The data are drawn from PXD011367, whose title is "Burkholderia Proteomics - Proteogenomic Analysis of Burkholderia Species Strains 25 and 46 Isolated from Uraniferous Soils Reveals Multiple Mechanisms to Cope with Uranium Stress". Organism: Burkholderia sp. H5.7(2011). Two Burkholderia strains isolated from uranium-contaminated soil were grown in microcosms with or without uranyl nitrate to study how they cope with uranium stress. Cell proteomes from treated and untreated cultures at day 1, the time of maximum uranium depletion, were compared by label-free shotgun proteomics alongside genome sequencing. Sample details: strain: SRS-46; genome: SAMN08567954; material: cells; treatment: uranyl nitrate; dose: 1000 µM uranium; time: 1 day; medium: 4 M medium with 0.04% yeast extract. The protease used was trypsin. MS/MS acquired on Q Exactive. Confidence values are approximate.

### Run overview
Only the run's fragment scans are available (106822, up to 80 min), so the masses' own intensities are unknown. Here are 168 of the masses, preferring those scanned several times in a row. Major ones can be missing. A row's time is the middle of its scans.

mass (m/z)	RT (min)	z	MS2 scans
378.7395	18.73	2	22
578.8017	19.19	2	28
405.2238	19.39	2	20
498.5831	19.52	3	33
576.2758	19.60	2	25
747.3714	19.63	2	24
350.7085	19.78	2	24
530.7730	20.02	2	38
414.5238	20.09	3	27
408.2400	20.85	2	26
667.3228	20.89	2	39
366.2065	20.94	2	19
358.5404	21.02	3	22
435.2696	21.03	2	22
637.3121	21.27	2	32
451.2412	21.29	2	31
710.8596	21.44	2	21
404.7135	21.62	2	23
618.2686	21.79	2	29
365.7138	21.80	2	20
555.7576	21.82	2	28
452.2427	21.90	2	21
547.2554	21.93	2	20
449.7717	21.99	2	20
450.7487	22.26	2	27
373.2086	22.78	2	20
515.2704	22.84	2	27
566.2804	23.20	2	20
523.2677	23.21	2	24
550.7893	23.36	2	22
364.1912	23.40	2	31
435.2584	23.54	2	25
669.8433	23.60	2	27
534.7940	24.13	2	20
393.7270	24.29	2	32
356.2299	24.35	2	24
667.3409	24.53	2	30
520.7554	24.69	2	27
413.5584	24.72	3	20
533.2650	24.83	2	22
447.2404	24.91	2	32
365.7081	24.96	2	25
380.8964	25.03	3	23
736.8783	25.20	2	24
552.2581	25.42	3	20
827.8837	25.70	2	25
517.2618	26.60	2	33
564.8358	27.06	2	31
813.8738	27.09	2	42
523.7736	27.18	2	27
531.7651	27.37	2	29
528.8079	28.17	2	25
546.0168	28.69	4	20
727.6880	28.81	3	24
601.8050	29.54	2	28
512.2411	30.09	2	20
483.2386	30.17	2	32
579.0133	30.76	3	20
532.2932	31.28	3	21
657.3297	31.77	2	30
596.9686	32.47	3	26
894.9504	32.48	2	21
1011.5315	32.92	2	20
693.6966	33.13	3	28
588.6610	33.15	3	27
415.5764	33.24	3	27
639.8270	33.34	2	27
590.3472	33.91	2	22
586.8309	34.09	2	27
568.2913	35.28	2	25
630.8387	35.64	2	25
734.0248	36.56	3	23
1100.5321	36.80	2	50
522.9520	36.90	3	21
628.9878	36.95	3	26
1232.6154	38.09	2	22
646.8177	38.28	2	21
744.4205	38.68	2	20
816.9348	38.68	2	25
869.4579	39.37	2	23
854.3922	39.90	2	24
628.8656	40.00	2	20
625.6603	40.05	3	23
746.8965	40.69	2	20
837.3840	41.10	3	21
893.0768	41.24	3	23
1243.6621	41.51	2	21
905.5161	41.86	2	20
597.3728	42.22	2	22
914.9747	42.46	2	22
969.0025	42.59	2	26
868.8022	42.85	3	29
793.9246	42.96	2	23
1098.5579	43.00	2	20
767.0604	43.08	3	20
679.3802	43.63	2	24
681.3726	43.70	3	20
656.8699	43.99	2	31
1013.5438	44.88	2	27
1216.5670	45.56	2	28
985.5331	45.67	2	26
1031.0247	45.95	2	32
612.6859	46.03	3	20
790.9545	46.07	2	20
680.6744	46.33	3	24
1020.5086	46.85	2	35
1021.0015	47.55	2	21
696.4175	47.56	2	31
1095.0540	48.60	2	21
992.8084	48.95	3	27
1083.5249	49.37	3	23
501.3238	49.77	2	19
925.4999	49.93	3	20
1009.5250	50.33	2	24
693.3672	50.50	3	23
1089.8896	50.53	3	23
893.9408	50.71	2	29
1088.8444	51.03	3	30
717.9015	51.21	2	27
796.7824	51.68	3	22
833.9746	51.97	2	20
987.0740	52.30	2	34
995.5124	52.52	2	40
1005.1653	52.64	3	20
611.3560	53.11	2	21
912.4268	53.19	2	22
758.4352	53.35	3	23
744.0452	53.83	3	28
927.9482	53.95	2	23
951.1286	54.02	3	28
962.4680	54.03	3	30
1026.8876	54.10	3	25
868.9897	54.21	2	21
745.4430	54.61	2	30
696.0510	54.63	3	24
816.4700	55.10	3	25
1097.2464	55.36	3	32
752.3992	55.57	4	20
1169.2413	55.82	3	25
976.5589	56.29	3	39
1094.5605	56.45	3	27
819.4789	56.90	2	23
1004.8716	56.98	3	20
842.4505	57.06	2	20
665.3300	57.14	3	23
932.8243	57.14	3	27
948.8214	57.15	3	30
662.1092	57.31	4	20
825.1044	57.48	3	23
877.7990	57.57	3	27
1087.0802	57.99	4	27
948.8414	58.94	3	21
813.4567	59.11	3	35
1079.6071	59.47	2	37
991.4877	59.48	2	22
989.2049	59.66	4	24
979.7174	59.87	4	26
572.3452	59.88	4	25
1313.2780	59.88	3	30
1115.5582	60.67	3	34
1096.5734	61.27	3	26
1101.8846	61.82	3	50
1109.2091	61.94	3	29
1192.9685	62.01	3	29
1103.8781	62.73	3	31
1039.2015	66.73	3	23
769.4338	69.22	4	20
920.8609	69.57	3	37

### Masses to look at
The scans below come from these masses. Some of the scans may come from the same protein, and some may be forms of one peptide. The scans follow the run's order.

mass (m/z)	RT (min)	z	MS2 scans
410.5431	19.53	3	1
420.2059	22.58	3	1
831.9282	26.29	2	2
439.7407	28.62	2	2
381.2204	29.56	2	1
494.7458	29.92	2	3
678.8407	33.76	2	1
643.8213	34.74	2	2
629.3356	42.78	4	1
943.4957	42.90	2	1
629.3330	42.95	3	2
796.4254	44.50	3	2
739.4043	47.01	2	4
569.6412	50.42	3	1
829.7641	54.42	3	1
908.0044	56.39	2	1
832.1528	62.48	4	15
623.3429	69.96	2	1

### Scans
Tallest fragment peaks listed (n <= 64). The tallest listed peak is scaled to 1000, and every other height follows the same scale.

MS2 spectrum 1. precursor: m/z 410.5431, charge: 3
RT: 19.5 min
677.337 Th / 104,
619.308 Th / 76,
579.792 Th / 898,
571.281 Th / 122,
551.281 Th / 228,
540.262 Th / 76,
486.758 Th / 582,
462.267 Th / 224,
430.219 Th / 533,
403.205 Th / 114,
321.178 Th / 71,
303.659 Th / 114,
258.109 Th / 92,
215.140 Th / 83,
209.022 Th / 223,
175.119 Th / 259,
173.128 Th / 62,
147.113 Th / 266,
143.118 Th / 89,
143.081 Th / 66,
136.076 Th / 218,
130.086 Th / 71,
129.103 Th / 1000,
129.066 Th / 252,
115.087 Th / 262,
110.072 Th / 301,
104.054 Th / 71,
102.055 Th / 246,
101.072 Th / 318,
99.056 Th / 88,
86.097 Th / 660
Sequence: AGEIYRHNGGR
Estimated confidence: 99%
From: Bleomycin resistance protein (WK57_05815, A0AA40UYN9, Burkholderia ubonensis)
Interpreted peaks:
* 86.097 = imm. L/I
* 101.072 = a2
* 102.055 = imm. E
* 110.072 = imm. H
* 129.066 = b2
* 136.076 = imm. Y
* 175.119 = y1
* 258.109 = b3
* 403.205 = y4
* 430.219 = y7^2
* 486.758 = y8^2
* 540.262 = y5
* 551.281 = y9^2
* 571.281 = y10-NH3^2
* 579.792 = y10^2

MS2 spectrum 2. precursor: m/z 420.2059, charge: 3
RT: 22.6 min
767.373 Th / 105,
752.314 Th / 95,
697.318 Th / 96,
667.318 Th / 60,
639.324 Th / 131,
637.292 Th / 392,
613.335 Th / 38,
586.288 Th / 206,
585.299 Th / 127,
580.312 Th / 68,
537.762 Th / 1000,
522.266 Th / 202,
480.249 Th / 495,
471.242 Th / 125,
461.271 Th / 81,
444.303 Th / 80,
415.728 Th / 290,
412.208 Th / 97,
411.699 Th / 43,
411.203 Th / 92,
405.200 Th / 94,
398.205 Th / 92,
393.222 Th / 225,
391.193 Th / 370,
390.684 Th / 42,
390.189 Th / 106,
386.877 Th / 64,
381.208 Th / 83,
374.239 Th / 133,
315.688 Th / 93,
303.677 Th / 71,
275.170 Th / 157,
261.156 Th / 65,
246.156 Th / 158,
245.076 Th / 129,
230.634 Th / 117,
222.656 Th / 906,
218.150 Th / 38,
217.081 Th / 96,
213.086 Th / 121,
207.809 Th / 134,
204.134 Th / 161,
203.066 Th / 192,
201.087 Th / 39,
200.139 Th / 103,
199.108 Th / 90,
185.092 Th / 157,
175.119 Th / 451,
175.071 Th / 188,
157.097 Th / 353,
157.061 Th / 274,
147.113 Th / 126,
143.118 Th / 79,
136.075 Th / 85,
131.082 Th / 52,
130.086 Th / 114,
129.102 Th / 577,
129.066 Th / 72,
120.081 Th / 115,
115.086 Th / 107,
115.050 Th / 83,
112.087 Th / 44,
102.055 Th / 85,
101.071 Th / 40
Sequence: SPDEAEADIRR
Estimated confidence: 99%
From: Citrate synthase (BW685_06175, A0A1R1JGD2, Burkholderia ubonensis)
Interpreted peaks:
* 102.055 = imm. E
* 112.087 = imm. R-NH3
* 157.097 = a2
* 175.119 = y1
* 185.092 = b2
* 222.656 = y3^2
* 315.688 = y5^2
* 391.193 = y10^3
* 415.728 = y7^2
* 444.303 = y3
* 471.242 = y8-H2O^2
* 480.249 = y8^2
* 537.762 = y9^2
* 586.288 = y10^2
* 613.335 = y5-NH3

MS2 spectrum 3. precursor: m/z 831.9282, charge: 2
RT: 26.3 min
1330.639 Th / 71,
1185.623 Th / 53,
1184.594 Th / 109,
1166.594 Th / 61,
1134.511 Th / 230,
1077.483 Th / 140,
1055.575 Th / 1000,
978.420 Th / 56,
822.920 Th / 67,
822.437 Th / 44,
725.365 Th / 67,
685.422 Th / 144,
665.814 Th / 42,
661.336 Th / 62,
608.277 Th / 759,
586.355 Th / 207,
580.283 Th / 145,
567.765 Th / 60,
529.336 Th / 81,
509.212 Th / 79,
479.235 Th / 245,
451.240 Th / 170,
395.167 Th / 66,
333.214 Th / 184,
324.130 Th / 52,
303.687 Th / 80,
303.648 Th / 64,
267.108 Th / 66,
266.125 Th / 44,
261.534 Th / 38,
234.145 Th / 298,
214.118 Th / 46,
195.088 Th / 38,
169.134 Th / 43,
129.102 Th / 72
Sequence: VNAGHEPGTDVGPVVSK
Estimated confidence: 99%
From: a variant or close relative of methylmalonate-semialdehyde dehydrogenase (CoA acylating) (WS90_00215, A0A118KKS5, Burkholderia cepacia)
Interpreted peaks:
* 129.102 = y1-H2O
* 195.088 = GH internal
* 214.118 = b2
* 234.145 = y2
* 266.125 = AGH internal
* 267.108 = HE internal
* 324.130 = GHE internal
* 333.214 = y3
* 395.167 = AGHE internal
* 451.240 = a5
* 479.235 = b5
* 529.336 = y5
* 567.765 = b12^2
* 580.283 = a6
* 586.355 = y6
* 608.277 = b6
* 661.336 = y13^2
* 665.814 = b14^2
* 685.422 = y7
* 725.365 = y15^2
* 822.920 = precursor-H2O^2
* 978.420 = b10
* 1055.575 = y11
* 1077.483 = b11
* 1134.511 = b12
* 1166.594 = y12-H2O
* 1184.594 = y12
* 1330.639 = b14

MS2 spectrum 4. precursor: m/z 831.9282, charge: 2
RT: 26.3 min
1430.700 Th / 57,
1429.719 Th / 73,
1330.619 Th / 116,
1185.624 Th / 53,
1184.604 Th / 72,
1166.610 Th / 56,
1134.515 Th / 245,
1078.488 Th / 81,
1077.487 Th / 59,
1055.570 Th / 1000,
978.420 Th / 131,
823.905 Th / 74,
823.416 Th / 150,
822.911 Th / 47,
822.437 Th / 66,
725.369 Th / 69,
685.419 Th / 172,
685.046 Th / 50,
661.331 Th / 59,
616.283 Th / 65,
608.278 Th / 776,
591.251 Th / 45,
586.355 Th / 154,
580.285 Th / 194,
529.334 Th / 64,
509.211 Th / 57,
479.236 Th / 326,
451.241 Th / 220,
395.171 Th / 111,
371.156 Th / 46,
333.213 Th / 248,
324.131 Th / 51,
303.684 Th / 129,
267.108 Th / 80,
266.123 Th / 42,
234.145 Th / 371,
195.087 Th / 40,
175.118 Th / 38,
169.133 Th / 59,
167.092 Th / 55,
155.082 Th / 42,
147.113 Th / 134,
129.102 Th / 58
Same precursor as scan 3 and at about the same time. Shared peaks include scan 3's y3, y5, y6, y7, y11, y12, y13^2 and y15^2.
Sequence: VNAGHEPGTDVGPVVSK
Estimated confidence: 99%
From: a variant or close relative of methylmalonate-semialdehyde dehydrogenase (CoA acylating) (WS90_00215, A0A118KKS5, Burkholderia cepacia)
Interpreted peaks:
* 129.102 = y1-H2O
* 147.113 = y1
* 155.082 = PG internal
* 167.092 = GH-CO internal
* 195.087 = GH internal
* 234.145 = y2
* 266.123 = AGH internal
* 267.108 = HE internal
* 324.131 = GHE internal
* 333.213 = y3
* 371.156 = PGTD internal
* 451.241 = a5
* 479.236 = b5
* 529.334 = y5
* 580.285 = a6
* 586.355 = y6
* 591.251 = b6-NH3
* 608.278 = b6
* 616.283 = b13^2
* 661.331 = y13^2
* 685.419 = y7
* 725.369 = y15^2
* 822.911 = precursor-H2O^2
* 823.416 = precursor-NH3^2
* 978.420 = b10
* 1055.570 = y11
* 1077.487 = b11
* 1134.515 = b12
* 1166.610 = y12-H2O
* 1184.604 = y12
* 1330.619 = b14
* 1429.719 = b15

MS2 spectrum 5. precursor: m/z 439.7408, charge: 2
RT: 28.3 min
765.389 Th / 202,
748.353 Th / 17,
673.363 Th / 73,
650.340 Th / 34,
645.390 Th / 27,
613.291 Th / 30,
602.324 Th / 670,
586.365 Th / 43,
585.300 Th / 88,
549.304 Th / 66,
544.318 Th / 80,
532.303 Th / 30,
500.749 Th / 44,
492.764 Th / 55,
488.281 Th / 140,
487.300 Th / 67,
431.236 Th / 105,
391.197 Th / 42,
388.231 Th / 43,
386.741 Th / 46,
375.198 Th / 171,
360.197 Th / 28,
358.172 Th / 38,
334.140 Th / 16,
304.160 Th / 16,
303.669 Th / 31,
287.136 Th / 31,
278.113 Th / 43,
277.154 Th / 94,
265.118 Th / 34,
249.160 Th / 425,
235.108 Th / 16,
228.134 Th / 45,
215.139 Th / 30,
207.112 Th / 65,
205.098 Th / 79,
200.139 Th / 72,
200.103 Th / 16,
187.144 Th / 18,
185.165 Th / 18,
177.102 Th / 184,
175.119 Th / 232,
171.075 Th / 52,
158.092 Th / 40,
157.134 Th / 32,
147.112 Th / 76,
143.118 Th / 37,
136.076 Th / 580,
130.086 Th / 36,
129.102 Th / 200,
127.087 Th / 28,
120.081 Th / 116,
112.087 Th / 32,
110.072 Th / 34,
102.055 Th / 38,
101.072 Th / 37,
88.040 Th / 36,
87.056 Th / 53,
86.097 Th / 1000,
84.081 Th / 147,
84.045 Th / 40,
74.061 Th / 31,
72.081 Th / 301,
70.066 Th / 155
Sequence: LYNIAER
Estimated confidence: 99%
From: Citrate synthase (BW685_06175, A0A1R1JGD2, Burkholderia ubonensis)
Interpreted peaks:
* 84.045 = imm. E-H2O
* 86.097 = imm. L/I
* 87.056 = imm. N
* 102.055 = imm. E
* 112.087 = imm. R-NH3
* 136.076 = imm. Y
* 158.092 = y1-NH3
* 175.119 = y1
* 200.139 = NI-CO internal
* 228.134 = NI internal
* 249.160 = a2
* 277.154 = b2
* 278.113 = YN internal
* 287.136 = y2-NH3
* 304.160 = y2
* 358.172 = y3-NH3
* 375.198 = y3
* 391.197 = b3
* 488.281 = y4
* 585.300 = y5-NH3
* 602.324 = y5
* 765.389 = y6

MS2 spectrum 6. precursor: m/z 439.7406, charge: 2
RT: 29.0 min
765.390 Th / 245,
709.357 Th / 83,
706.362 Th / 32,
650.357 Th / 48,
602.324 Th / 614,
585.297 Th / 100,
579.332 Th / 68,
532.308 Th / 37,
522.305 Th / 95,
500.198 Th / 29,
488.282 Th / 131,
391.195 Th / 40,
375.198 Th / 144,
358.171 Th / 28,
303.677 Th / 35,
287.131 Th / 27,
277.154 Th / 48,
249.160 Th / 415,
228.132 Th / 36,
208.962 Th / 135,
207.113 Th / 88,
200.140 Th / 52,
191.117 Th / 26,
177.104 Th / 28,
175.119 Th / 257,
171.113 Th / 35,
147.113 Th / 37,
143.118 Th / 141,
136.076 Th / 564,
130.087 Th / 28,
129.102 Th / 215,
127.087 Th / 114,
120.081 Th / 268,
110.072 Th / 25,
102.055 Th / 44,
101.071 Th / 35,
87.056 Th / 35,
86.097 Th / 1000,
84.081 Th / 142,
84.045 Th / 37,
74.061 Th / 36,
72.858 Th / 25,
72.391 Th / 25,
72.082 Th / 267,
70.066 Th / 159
Same precursor as scan 5. Shared peaks include scan 5's b2, b3, y1, y3, y4, y5 and y6.
Sequence: LYNIAER
Estimated confidence: 99%
From: Citrate synthase (BW685_06175, A0A1R1JGD2, Burkholderia ubonensis)
Interpreted peaks:
* 84.045 = imm. E-H2O
* 86.097 = imm. L/I
* 87.056 = imm. N
* 102.055 = imm. E
* 136.076 = imm. Y
* 175.119 = y1
* 200.140 = NI-CO internal
* 228.132 = NI internal
* 249.160 = a2
* 277.154 = b2
* 287.131 = y2-NH3
* 358.171 = y3-NH3
* 375.198 = y3
* 391.195 = b3
* 488.282 = y4
* 585.297 = y5-NH3
* 602.324 = y5
* 765.390 = y6

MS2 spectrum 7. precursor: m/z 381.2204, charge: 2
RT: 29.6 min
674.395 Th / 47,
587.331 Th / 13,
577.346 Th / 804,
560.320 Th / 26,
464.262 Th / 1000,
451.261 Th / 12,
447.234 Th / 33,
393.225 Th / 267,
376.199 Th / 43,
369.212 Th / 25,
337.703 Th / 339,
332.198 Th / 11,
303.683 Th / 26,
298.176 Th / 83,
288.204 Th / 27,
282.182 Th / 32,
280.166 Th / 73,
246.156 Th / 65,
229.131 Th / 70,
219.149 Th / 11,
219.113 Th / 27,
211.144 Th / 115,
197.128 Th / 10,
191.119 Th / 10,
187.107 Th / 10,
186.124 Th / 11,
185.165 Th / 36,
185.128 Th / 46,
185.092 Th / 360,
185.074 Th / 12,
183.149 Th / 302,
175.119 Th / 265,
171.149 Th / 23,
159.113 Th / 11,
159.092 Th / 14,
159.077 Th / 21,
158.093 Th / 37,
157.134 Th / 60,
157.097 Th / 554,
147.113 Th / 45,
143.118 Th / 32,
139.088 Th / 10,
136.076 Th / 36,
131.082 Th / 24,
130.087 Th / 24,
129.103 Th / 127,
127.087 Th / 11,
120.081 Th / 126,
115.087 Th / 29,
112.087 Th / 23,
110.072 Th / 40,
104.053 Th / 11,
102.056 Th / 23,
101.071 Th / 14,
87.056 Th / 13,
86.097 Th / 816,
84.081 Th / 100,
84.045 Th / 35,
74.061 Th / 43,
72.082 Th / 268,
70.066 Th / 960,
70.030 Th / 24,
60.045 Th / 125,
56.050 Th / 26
Sequence: SPLAFAR
Estimated confidence: 99%
From: Type VI secretion protein (VL15_33100, A0A0J5WE03, Burkholderia cepacia)
Interpreted peaks:
* 60.045 = a1
* 70.066 = imm. P
* 86.097 = imm. L/I
* 112.087 = imm. R-NH3
* 120.081 = imm. F
* 157.097 = a2
* 157.134 = LA-CO internal
* 158.093 = y1-NH3
* 175.119 = y1
* 183.149 = PL-CO internal
* 185.092 = b2
* 185.128 = LA internal
* 191.119 = AF-CO internal
* 211.144 = PL internal
* 219.113 = AF internal
* 229.131 = y2-NH3
* 246.156 = y2
* 280.166 = b3-H2O
* 282.182 = PLA internal
* 298.176 = b3
* 332.198 = LAF internal
* 337.703 = y6^2
* 369.212 = b4
* 376.199 = y3-NH3
* 393.225 = y3
* 447.234 = y4-NH3
* 464.262 = y4
* 560.320 = y5-NH3
* 577.346 = y5
* 674.395 = y6

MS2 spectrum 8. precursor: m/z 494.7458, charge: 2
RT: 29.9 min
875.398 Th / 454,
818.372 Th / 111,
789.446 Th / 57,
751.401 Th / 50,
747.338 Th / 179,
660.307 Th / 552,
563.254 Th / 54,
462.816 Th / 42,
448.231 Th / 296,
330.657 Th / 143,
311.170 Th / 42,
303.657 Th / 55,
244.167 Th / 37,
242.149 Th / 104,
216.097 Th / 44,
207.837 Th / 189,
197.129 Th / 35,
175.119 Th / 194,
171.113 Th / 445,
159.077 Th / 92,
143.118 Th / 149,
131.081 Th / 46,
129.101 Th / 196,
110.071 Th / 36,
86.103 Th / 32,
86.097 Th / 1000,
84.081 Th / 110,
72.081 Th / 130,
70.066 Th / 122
Sequence: LGADERDGR
Estimated confidence: 45%
Next best: other (55%)
From: Non-ribosomal peptide synthetase (BW685_03145, A0A1R1JHA8, Burkholderia ubonensis), if the peptide is right
Interpreted peaks:
* 86.097 = imm. L/I
* 143.118 = a2
* 171.113 = b2
* 175.119 = y1
* 242.149 = b3
* 747.338 = y6
* 818.372 = y7
* 875.398 = y8

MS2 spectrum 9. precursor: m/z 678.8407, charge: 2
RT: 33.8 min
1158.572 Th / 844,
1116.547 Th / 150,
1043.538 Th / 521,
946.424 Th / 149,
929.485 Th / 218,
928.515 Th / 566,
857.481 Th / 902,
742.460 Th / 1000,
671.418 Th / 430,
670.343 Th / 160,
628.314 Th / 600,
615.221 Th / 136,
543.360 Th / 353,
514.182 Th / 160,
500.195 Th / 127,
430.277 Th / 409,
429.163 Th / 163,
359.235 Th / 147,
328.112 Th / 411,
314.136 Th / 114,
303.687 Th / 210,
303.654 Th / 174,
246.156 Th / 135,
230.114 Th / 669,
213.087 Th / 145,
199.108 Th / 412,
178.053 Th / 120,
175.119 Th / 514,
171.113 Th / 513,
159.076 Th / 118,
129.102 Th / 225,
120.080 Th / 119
Sequence: TPDDADAQLALAR
Estimated confidence: 99%
From: Cellulose biosynthesis protein (WJ68_02230, A0ABD4E6Z1, Burkholderia ubonensis)
Interpreted peaks:
* 171.113 = a2
* 175.119 = y1
* 199.108 = b2
* 213.087 = PD internal
* 246.156 = y2
* 314.136 = b3
* 328.112 = PDD internal
* 359.235 = y3
* 429.163 = b4
* 430.277 = y4
* 500.195 = b5
* 543.360 = y5
* 615.221 = b6
* 628.314 = y12^2
* 671.418 = y6
* 742.460 = y7
* 857.481 = y8
* 928.515 = y9
* 1043.538 = y10
* 1158.572 = y11

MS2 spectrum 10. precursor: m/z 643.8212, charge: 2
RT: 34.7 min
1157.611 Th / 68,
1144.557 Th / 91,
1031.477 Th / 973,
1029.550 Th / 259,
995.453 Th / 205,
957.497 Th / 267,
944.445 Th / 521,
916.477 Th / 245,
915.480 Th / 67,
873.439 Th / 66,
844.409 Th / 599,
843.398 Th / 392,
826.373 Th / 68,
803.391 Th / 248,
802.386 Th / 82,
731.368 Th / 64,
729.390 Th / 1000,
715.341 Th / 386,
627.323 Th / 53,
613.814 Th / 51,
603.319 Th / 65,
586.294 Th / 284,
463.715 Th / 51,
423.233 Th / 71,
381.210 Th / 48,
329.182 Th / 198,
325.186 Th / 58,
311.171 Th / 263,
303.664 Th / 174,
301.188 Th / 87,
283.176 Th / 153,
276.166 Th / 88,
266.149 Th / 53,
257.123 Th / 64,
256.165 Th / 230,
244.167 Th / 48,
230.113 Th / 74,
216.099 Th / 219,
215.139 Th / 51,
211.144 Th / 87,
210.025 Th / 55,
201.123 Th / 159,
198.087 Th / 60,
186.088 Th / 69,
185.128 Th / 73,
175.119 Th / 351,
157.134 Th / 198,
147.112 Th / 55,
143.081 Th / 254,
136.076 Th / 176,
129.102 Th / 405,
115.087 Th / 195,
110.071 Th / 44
Sequence: AALSTQEYFTR
Estimated confidence: 99%
From: Bifunctional glutamine synthetase adenylyltransferase/adenylyl-removing enzyme (glnE, A0ABD6PXC0, Burkholderia ubonensis)
Interpreted peaks:
* 115.087 = a2
* 136.076 = imm. Y
* 143.081 = b2
* 157.134 = AL-CO internal
* 175.119 = y1
* 185.128 = AL internal
* 201.123 = LS internal
* 230.113 = TQ internal
* 256.165 = b3
* 276.166 = y2
* 325.186 = b4-H2O
* 423.233 = y3
* 586.294 = y4
* 715.341 = y5
* 826.373 = y6-NH3
* 843.398 = y6
* 944.445 = y7
* 1031.477 = y8
* 1144.557 = y9

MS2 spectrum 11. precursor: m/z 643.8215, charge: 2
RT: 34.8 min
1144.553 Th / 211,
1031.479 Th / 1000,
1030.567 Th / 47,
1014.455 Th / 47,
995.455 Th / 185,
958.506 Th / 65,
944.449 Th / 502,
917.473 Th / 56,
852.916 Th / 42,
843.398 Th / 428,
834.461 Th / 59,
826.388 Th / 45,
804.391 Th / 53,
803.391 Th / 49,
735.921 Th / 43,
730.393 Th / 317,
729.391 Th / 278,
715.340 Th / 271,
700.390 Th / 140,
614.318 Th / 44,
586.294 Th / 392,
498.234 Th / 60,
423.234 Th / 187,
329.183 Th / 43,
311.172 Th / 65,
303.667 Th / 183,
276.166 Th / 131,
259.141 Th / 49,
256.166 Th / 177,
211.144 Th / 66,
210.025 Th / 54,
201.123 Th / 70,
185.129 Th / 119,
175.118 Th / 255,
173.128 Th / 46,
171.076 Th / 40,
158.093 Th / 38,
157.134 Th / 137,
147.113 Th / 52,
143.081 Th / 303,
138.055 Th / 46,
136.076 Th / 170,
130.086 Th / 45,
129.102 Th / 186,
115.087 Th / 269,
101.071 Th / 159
Same precursor as scan 10 and at about the same time. Shared peaks include that scan's y2, y3, y4, y5, y6, y7, y8 and y9.
Sequence: AALSTQEYFTR
Estimated confidence: 99%
From: Bifunctional glutamine synthetase adenylyltransferase/adenylyl-removing enzyme (glnE, A0ABD6PXC0, Burkholderia ubonensis)
Interpreted peaks:
* 101.071 = imm. Q
* 115.087 = a2
* 136.076 = imm. Y
* 143.081 = b2
* 157.134 = AL-CO internal
* 158.093 = y1-NH3
* 173.128 = LS-CO internal
* 175.118 = y1
* 185.129 = AL internal
* 201.123 = LS internal
* 256.166 = b3
* 259.141 = y2-NH3
* 276.166 = y2
* 423.234 = y3
* 586.294 = y4
* 715.340 = y5
* 843.398 = y6
* 944.449 = y7
* 1014.455 = y8-NH3
* 1031.479 = y8
* 1144.553 = y9

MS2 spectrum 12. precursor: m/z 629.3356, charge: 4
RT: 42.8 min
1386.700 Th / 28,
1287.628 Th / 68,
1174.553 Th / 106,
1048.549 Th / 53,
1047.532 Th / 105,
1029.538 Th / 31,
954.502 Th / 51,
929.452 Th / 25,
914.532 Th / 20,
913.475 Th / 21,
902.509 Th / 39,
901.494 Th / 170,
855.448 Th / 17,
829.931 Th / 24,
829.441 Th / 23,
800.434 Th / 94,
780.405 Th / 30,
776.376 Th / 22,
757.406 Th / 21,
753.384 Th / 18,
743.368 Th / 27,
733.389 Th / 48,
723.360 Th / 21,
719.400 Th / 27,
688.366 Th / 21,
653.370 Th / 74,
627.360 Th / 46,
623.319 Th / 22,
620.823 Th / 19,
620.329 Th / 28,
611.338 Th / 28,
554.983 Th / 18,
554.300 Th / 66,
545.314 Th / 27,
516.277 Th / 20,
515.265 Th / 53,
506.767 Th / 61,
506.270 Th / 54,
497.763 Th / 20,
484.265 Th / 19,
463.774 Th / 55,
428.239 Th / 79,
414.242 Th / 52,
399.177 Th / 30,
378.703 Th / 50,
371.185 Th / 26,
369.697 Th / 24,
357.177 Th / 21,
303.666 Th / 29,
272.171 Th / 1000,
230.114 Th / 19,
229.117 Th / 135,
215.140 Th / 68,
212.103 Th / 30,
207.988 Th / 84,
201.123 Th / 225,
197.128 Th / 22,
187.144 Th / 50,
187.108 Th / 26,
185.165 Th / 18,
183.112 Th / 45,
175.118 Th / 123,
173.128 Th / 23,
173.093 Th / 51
Sequence: RVENKEVVIGFGHPVYTISDPR selected as M+2
Estimated confidence: 70%
Next best: other (30%)
From: Citrate synthase (BW685_06175, A0A1R1JGD2, Burkholderia ubonensis), if the peptide is right
Interpreted peaks:
* 173.128 = IS-CO internal
* 175.118 = y1
* 183.112 = IS-H2O internal
* 187.144 = TI-CO internal
* 197.128 = PV internal
* 201.123 = IS internal
* 215.140 = TI internal
* 229.117 = VE internal
* 272.171 = y2
* 369.697 = b6-H2O^2
* 378.703 = b6^2
* 399.177 = GFGH internal
* 428.239 = b7^2
* 515.265 = y9-H2O^2
* 627.360 = b5
* 688.366 = y6
* 723.360 = y13^2
* 733.389 = b13^2
* 829.441 = y15^2
* 954.502 = b17-H2O^2
* 1029.538 = y9-H2O
* 1047.532 = y9

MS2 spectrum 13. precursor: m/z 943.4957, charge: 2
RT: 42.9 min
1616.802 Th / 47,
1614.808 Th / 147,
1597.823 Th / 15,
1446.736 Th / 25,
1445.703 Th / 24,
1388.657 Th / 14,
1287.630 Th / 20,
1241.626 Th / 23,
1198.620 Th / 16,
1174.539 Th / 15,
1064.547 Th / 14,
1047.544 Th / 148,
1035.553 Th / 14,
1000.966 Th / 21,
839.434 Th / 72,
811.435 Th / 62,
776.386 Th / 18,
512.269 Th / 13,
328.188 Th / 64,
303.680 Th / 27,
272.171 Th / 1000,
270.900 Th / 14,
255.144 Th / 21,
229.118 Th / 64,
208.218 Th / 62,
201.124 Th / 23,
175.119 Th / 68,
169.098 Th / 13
Sequence: EVVIGFGHPVYTISDPR
Estimated confidence: 99%
From: Citrate synthase (BW685_06175, A0A1R1JGD2, Burkholderia ubonensis)
Interpreted peaks:
* 175.119 = y1
* 201.124 = a2
* 229.118 = b2
* 255.144 = y2-NH3
* 272.171 = y2
* 328.188 = b3
* 839.434 = b8
* 1035.553 = b10
* 1047.544 = y9
* 1198.620 = b11
* 1241.626 = y11
* 1445.703 = y13
* 1614.808 = b15

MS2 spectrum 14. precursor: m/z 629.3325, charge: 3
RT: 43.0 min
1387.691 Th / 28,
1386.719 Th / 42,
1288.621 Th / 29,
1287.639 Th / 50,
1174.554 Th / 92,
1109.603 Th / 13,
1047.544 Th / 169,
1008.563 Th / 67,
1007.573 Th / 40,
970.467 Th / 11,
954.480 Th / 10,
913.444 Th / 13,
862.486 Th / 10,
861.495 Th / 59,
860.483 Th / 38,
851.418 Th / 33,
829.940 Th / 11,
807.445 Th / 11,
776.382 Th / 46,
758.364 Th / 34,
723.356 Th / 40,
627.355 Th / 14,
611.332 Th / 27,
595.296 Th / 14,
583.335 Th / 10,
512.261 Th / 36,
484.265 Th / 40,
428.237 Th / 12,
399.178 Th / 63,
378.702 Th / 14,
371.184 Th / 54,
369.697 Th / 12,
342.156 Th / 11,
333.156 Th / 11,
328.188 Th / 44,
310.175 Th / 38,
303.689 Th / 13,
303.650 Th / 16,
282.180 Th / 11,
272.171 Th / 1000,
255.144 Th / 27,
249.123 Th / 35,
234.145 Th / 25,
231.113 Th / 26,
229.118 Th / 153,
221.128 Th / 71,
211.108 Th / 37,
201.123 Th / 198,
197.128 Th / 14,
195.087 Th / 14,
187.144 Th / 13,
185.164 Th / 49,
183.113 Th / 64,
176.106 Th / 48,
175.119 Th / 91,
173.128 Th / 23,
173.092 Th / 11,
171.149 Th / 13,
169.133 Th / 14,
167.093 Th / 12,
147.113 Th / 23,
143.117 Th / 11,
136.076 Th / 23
The same neutral mass as scan 13, in a different charge state and at about the same time. The peaks in common include scan 13's b2, b3, y1, y2 and y9.
Sequence: EVVIGFGHPVYTISDPR
Estimated confidence: 90%
From: Citrate synthase (BW685_06175, A0A1R1JGD2, Burkholderia ubonensis)
Interpreted peaks:
* 136.076 = imm. Y
* 167.093 = GH-CO internal
* 169.133 = PV-CO internal
* 175.119 = y1
* 195.087 = GH internal
* 197.128 = PV internal
* 201.123 = a2
* 211.108 = b2-H2O
* 229.118 = b2
* 255.144 = y2-NH3
* 272.171 = y2
* 310.175 = b3-H2O
* 328.188 = b3
* 342.156 = FGH internal
* 399.178 = GFGH internal
* 627.355 = b6-H2O
* 723.356 = y13^2
* 851.418 = y7
* 1047.544 = y9

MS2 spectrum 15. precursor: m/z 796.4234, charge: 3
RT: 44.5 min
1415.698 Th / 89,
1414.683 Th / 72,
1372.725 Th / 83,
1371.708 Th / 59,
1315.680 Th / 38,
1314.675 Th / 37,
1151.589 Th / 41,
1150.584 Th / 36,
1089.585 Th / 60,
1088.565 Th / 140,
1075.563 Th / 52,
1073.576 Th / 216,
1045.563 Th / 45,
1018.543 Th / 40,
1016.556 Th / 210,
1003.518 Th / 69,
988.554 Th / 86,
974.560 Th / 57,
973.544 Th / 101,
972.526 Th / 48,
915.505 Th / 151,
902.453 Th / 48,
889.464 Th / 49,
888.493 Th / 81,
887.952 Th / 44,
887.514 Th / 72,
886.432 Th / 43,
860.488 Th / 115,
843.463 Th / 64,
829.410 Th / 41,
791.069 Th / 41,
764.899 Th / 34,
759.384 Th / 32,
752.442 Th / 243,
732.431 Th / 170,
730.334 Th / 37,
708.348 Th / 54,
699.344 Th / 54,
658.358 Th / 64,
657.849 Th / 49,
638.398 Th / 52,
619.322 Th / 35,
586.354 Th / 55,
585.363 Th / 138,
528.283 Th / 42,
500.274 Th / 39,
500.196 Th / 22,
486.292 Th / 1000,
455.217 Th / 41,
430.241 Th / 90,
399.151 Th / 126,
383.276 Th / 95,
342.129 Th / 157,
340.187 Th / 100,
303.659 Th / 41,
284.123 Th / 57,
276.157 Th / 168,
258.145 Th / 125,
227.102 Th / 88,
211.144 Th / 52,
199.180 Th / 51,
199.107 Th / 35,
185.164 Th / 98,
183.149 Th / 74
Sequence: IIRPSANYTGPEDLQFVPIEK
Estimated confidence: 99%
From: Citrate synthase (BW685_06175, A0A1R1JGD2, Burkholderia ubonensis)
Interpreted peaks:
* 183.149 = PI-CO internal
* 199.107 = PE-CO internal
* 199.180 = a2
* 211.144 = PI internal
* 227.102 = PE internal
* 258.145 = y2-H2O
* 276.157 = y2
* 284.123 = GPE internal
* 340.187 = PIE internal
* 342.129 = PED internal
* 383.276 = b3
* 399.151 = GPED internal
* 455.217 = PEDL internal
* 486.292 = y4
* 500.274 = b9-NH3^2
* 528.283 = b10-H2O^2
* 585.363 = y5
* 638.398 = b6
* 657.849 = y11^2
* 699.344 = b13-NH3^2
* 732.431 = y6
* 752.442 = b7
* 843.463 = y7-NH3
* 860.488 = y7
* 887.514 = a8
* 902.453 = y16-NH3^2
* 915.505 = b8
* 988.554 = a9
* 1016.556 = b9
* 1073.576 = b10
* 1371.708 = y12
* 1414.683 = b13
* 1415.698 = b13 13C

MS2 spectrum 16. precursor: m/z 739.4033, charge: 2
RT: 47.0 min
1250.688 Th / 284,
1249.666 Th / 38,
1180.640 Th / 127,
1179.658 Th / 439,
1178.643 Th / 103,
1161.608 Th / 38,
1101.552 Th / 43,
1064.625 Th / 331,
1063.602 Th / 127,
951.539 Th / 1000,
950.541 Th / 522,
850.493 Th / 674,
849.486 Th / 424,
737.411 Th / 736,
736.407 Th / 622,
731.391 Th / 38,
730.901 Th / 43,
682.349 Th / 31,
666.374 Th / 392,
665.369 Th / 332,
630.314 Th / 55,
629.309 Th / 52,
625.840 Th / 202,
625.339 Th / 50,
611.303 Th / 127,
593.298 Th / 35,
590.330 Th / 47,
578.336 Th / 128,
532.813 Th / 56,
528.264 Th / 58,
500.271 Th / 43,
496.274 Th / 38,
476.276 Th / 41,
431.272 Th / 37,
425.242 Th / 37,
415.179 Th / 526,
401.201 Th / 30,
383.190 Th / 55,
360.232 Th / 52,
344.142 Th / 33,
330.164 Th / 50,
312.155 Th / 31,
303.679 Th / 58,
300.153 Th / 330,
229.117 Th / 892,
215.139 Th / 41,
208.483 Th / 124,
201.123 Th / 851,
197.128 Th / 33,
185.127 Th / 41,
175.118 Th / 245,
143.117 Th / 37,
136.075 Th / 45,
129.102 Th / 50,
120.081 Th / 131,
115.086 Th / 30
Sequence: ALDDTLARAGYRR
Estimated confidence: 45%
Next best: other (55%)
From: Non-ribosomal peptide synthetase (BW685_03145, A0A1R1JHA8, Burkholderia ubonensis), if the peptide is right
Interpreted peaks:
* 136.075 = imm. Y
* 175.118 = y1
* 185.127 = b2
* 300.153 = b3
* 415.179 = b4
* 425.242 = y7^2
* 611.303 = b6-H2O
* 629.309 = b6
* 1063.602 = y9
* 1161.608 = y10-NH3
* 1178.643 = y10

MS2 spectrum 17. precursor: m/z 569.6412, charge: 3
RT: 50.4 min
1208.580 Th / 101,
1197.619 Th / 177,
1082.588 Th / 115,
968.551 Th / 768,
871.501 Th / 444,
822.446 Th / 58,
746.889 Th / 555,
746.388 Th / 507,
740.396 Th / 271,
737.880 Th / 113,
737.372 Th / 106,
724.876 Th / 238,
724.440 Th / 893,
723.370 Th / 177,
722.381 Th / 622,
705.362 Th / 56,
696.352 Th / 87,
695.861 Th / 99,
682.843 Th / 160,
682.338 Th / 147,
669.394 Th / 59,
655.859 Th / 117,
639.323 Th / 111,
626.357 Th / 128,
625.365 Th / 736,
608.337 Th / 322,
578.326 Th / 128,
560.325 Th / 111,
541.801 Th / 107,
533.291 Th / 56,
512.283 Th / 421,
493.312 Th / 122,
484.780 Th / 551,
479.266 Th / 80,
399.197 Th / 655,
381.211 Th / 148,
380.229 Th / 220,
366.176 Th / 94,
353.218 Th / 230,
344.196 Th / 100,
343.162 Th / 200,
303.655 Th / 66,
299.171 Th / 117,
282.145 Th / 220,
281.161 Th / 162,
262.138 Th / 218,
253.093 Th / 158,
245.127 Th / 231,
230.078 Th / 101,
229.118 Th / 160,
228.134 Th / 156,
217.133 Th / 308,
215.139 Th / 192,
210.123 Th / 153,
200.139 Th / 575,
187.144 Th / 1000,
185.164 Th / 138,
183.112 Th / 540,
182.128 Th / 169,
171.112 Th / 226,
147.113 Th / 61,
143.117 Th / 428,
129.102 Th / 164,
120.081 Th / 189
Sequence: unidentified

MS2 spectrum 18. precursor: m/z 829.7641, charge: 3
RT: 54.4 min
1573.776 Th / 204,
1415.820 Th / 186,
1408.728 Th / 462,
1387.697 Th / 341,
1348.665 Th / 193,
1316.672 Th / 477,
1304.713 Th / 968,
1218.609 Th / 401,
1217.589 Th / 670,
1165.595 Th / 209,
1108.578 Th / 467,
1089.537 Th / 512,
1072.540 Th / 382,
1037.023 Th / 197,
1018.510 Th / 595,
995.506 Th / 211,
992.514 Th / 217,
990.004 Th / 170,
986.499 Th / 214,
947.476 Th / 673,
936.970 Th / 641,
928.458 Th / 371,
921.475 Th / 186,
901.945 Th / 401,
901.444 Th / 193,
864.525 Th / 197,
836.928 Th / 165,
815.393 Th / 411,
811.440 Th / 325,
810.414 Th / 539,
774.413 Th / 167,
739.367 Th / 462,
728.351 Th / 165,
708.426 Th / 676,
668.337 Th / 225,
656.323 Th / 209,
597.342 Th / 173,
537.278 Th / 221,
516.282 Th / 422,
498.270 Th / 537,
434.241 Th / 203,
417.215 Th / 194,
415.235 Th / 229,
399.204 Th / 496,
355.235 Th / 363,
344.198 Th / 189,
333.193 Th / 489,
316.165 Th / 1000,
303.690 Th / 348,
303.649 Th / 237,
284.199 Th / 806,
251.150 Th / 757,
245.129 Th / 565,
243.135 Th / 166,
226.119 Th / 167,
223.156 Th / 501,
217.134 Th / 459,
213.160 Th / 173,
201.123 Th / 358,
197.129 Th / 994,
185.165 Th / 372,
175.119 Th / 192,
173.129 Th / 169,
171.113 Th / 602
Sequence: VPFATVAEVDAAVQAAHAAYATWK
Estimated confidence: 99%
From: methylmalonate-semialdehyde dehydrogenase (CoA acylating) (WS90_00215, A0A118KKS5, Burkholderia cepacia)
Interpreted peaks:
* 171.113 = VA internal
* 173.129 = TV-CO internal
* 197.129 = b2
* 201.123 = TV internal
* 217.134 = PF-CO internal
* 245.129 = PF internal
* 316.165 = y2-NH3
* 333.193 = y2
* 344.198 = b3
* 415.235 = b4
* 417.215 = y3-NH3
* 434.241 = y3
* 498.270 = b5-H2O
* 516.282 = b5
* 597.342 = b6-H2O
* 668.337 = y5
* 739.367 = y6
* 810.414 = y7
* 836.928 = y16^2
* 901.444 = y17^2
* 901.945 = b19-NH3^2
* 928.458 = y18-NH3^2
* 936.970 = y18^2
* 947.476 = y8
* 986.499 = y19^2
* 1018.510 = y9
* 1037.023 = y20^2
* 1072.540 = y21^2
* 1089.537 = y10
* 1217.589 = y11
* 1316.672 = y12
* 1387.697 = y13
* 1573.776 = y15

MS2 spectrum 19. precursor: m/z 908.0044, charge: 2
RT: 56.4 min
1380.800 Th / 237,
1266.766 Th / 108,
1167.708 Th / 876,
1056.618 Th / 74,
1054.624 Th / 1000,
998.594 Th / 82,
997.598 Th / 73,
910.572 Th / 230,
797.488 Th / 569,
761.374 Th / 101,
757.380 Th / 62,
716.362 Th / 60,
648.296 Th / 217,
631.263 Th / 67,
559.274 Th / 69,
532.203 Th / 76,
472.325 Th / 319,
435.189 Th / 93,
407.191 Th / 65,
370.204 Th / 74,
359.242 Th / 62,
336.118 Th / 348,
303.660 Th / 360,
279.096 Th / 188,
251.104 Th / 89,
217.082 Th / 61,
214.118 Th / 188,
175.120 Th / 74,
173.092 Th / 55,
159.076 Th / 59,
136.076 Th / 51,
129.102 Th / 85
Sequence: DYGVNVLGSLPLDIAIR
Estimated confidence: 99%
From: Iron-sulfur cluster carrier protein (DM43_5254, A0AA88ZBG2, Burkholderia cepacia)
Interpreted peaks:
* 136.076 = imm. Y
* 175.120 = y1
* 214.118 = VN internal
* 251.104 = a2
* 279.096 = b2
* 336.118 = b3
* 359.242 = y3
* 407.191 = a4
* 435.189 = b4
* 472.325 = y4
* 532.203 = b5-NH3
* 631.263 = b6-NH3
* 648.296 = b6
* 761.374 = b7
* 797.488 = y7
* 910.572 = y8
* 997.598 = y9
* 998.594 = y9 13C
* 1054.624 = y10
* 1167.708 = y11
* 1266.766 = y12
* 1380.800 = y13

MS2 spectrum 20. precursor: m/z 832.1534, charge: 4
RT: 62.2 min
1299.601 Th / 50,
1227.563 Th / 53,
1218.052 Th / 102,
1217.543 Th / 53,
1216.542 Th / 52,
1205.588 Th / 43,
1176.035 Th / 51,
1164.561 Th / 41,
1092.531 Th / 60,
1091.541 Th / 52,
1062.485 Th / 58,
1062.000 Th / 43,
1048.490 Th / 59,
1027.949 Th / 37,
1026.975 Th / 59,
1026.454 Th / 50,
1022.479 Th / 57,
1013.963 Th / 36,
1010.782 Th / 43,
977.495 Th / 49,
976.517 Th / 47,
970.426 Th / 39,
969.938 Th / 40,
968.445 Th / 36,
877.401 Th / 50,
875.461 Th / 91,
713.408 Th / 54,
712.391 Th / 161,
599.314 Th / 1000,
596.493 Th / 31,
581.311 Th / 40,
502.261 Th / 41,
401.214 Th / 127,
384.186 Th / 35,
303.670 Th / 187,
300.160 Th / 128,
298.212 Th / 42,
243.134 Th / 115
Sequence: no confident match

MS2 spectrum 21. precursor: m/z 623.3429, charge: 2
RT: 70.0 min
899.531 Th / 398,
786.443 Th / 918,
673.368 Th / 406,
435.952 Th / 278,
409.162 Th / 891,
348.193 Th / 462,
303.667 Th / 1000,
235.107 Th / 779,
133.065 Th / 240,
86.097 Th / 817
Sequence: EKMAAVRIGDR
Estimated confidence: 60%
Next best: other (40%)
From: Aldehyde dehydrogenase (aldA, A0AAX2RVB7, Burkholderia cepacia), if the peptide is right
Interpreted peaks:
* 86.097 = imm. L/I
* 786.443 = b7
* 899.531 = b8

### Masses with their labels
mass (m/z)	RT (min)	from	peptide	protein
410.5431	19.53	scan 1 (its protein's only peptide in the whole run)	AGEIYRHNGGR	Bleomycin resistance protein (A0AA40UYN9) (rests on one peptide)
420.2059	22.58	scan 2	SPDEAEADIRR	Citrate synthase (A0A1R1JGD2)
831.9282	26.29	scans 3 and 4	VNAGHEPGTDVGPVVSK	a variant or close relative of methylmalonate-semialdehyde dehydrogenase (CoA acylating) (A0A118KKS5)
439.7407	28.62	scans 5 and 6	LYNIAER	Citrate synthase (A0A1R1JGD2)
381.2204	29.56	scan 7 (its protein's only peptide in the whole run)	SPLAFAR	Type VI secretion protein (A0A0J5WE03) (rests on one peptide)
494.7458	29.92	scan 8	LGADERDGR (only a guess)	Non-ribosomal peptide synthetase (A0A1R1JHA8), if the peptide is right
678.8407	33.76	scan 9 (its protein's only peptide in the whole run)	TPDDADAQLALAR	Cellulose biosynthesis protein (A0ABD4E6Z1) (rests on one peptide)
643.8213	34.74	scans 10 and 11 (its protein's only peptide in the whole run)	AALSTQEYFTR	glnE (rests on one peptide)
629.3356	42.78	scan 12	RVENKEVVIGFGHPVYTISDPR selected as M+2 (uncertain)	Citrate synthase (A0A1R1JGD2), if the peptide is right
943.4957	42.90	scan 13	EVVIGFGHPVYTISDPR	Citrate synthase (A0A1R1JGD2)
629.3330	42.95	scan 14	EVVIGFGHPVYTISDPR	Citrate synthase (A0A1R1JGD2)
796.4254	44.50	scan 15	IIRPSANYTGPEDLQFVPIEK	Citrate synthase (A0A1R1JGD2)
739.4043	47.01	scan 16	ALDDTLARAGYRR (only a guess)	Non-ribosomal peptide synthetase (A0A1R1JHA8), if the peptide is right
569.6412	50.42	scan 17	no label	-
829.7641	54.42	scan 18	VPFATVAEVDAAVQAAHAAYATWK	methylmalonate-semialdehyde dehydrogenase (CoA acylating) (A0A118KKS5)
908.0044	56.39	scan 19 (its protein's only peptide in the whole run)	DYGVNVLGSLPLDIAIR	Iron-sulfur cluster carrier protein (A0AA88ZBG2) (rests on one peptide)
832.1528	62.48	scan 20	no label	-
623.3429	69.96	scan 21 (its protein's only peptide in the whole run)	EKMAAVRIGDR (uncertain)	aldA, if the peptide is right (rests on one peptide)

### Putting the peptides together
- Scans 2, 5, 6, 13, 14 and 15: 4 peptides of Citrate synthase (BW685_06175, A0A1R1JGD2, Burkholderia ubonensis). These scans cover residues 253-263, 269-285, 305-311 and 369-389 of its 390 residues. Scan 12 may belong here too.
- Scans 3, 4 and 18: 2 peptides of methylmalonate-semialdehyde dehydrogenase (CoA acylating) (WS90_00215, A0A118KKS5, Burkholderia cepacia) or of its close relatives.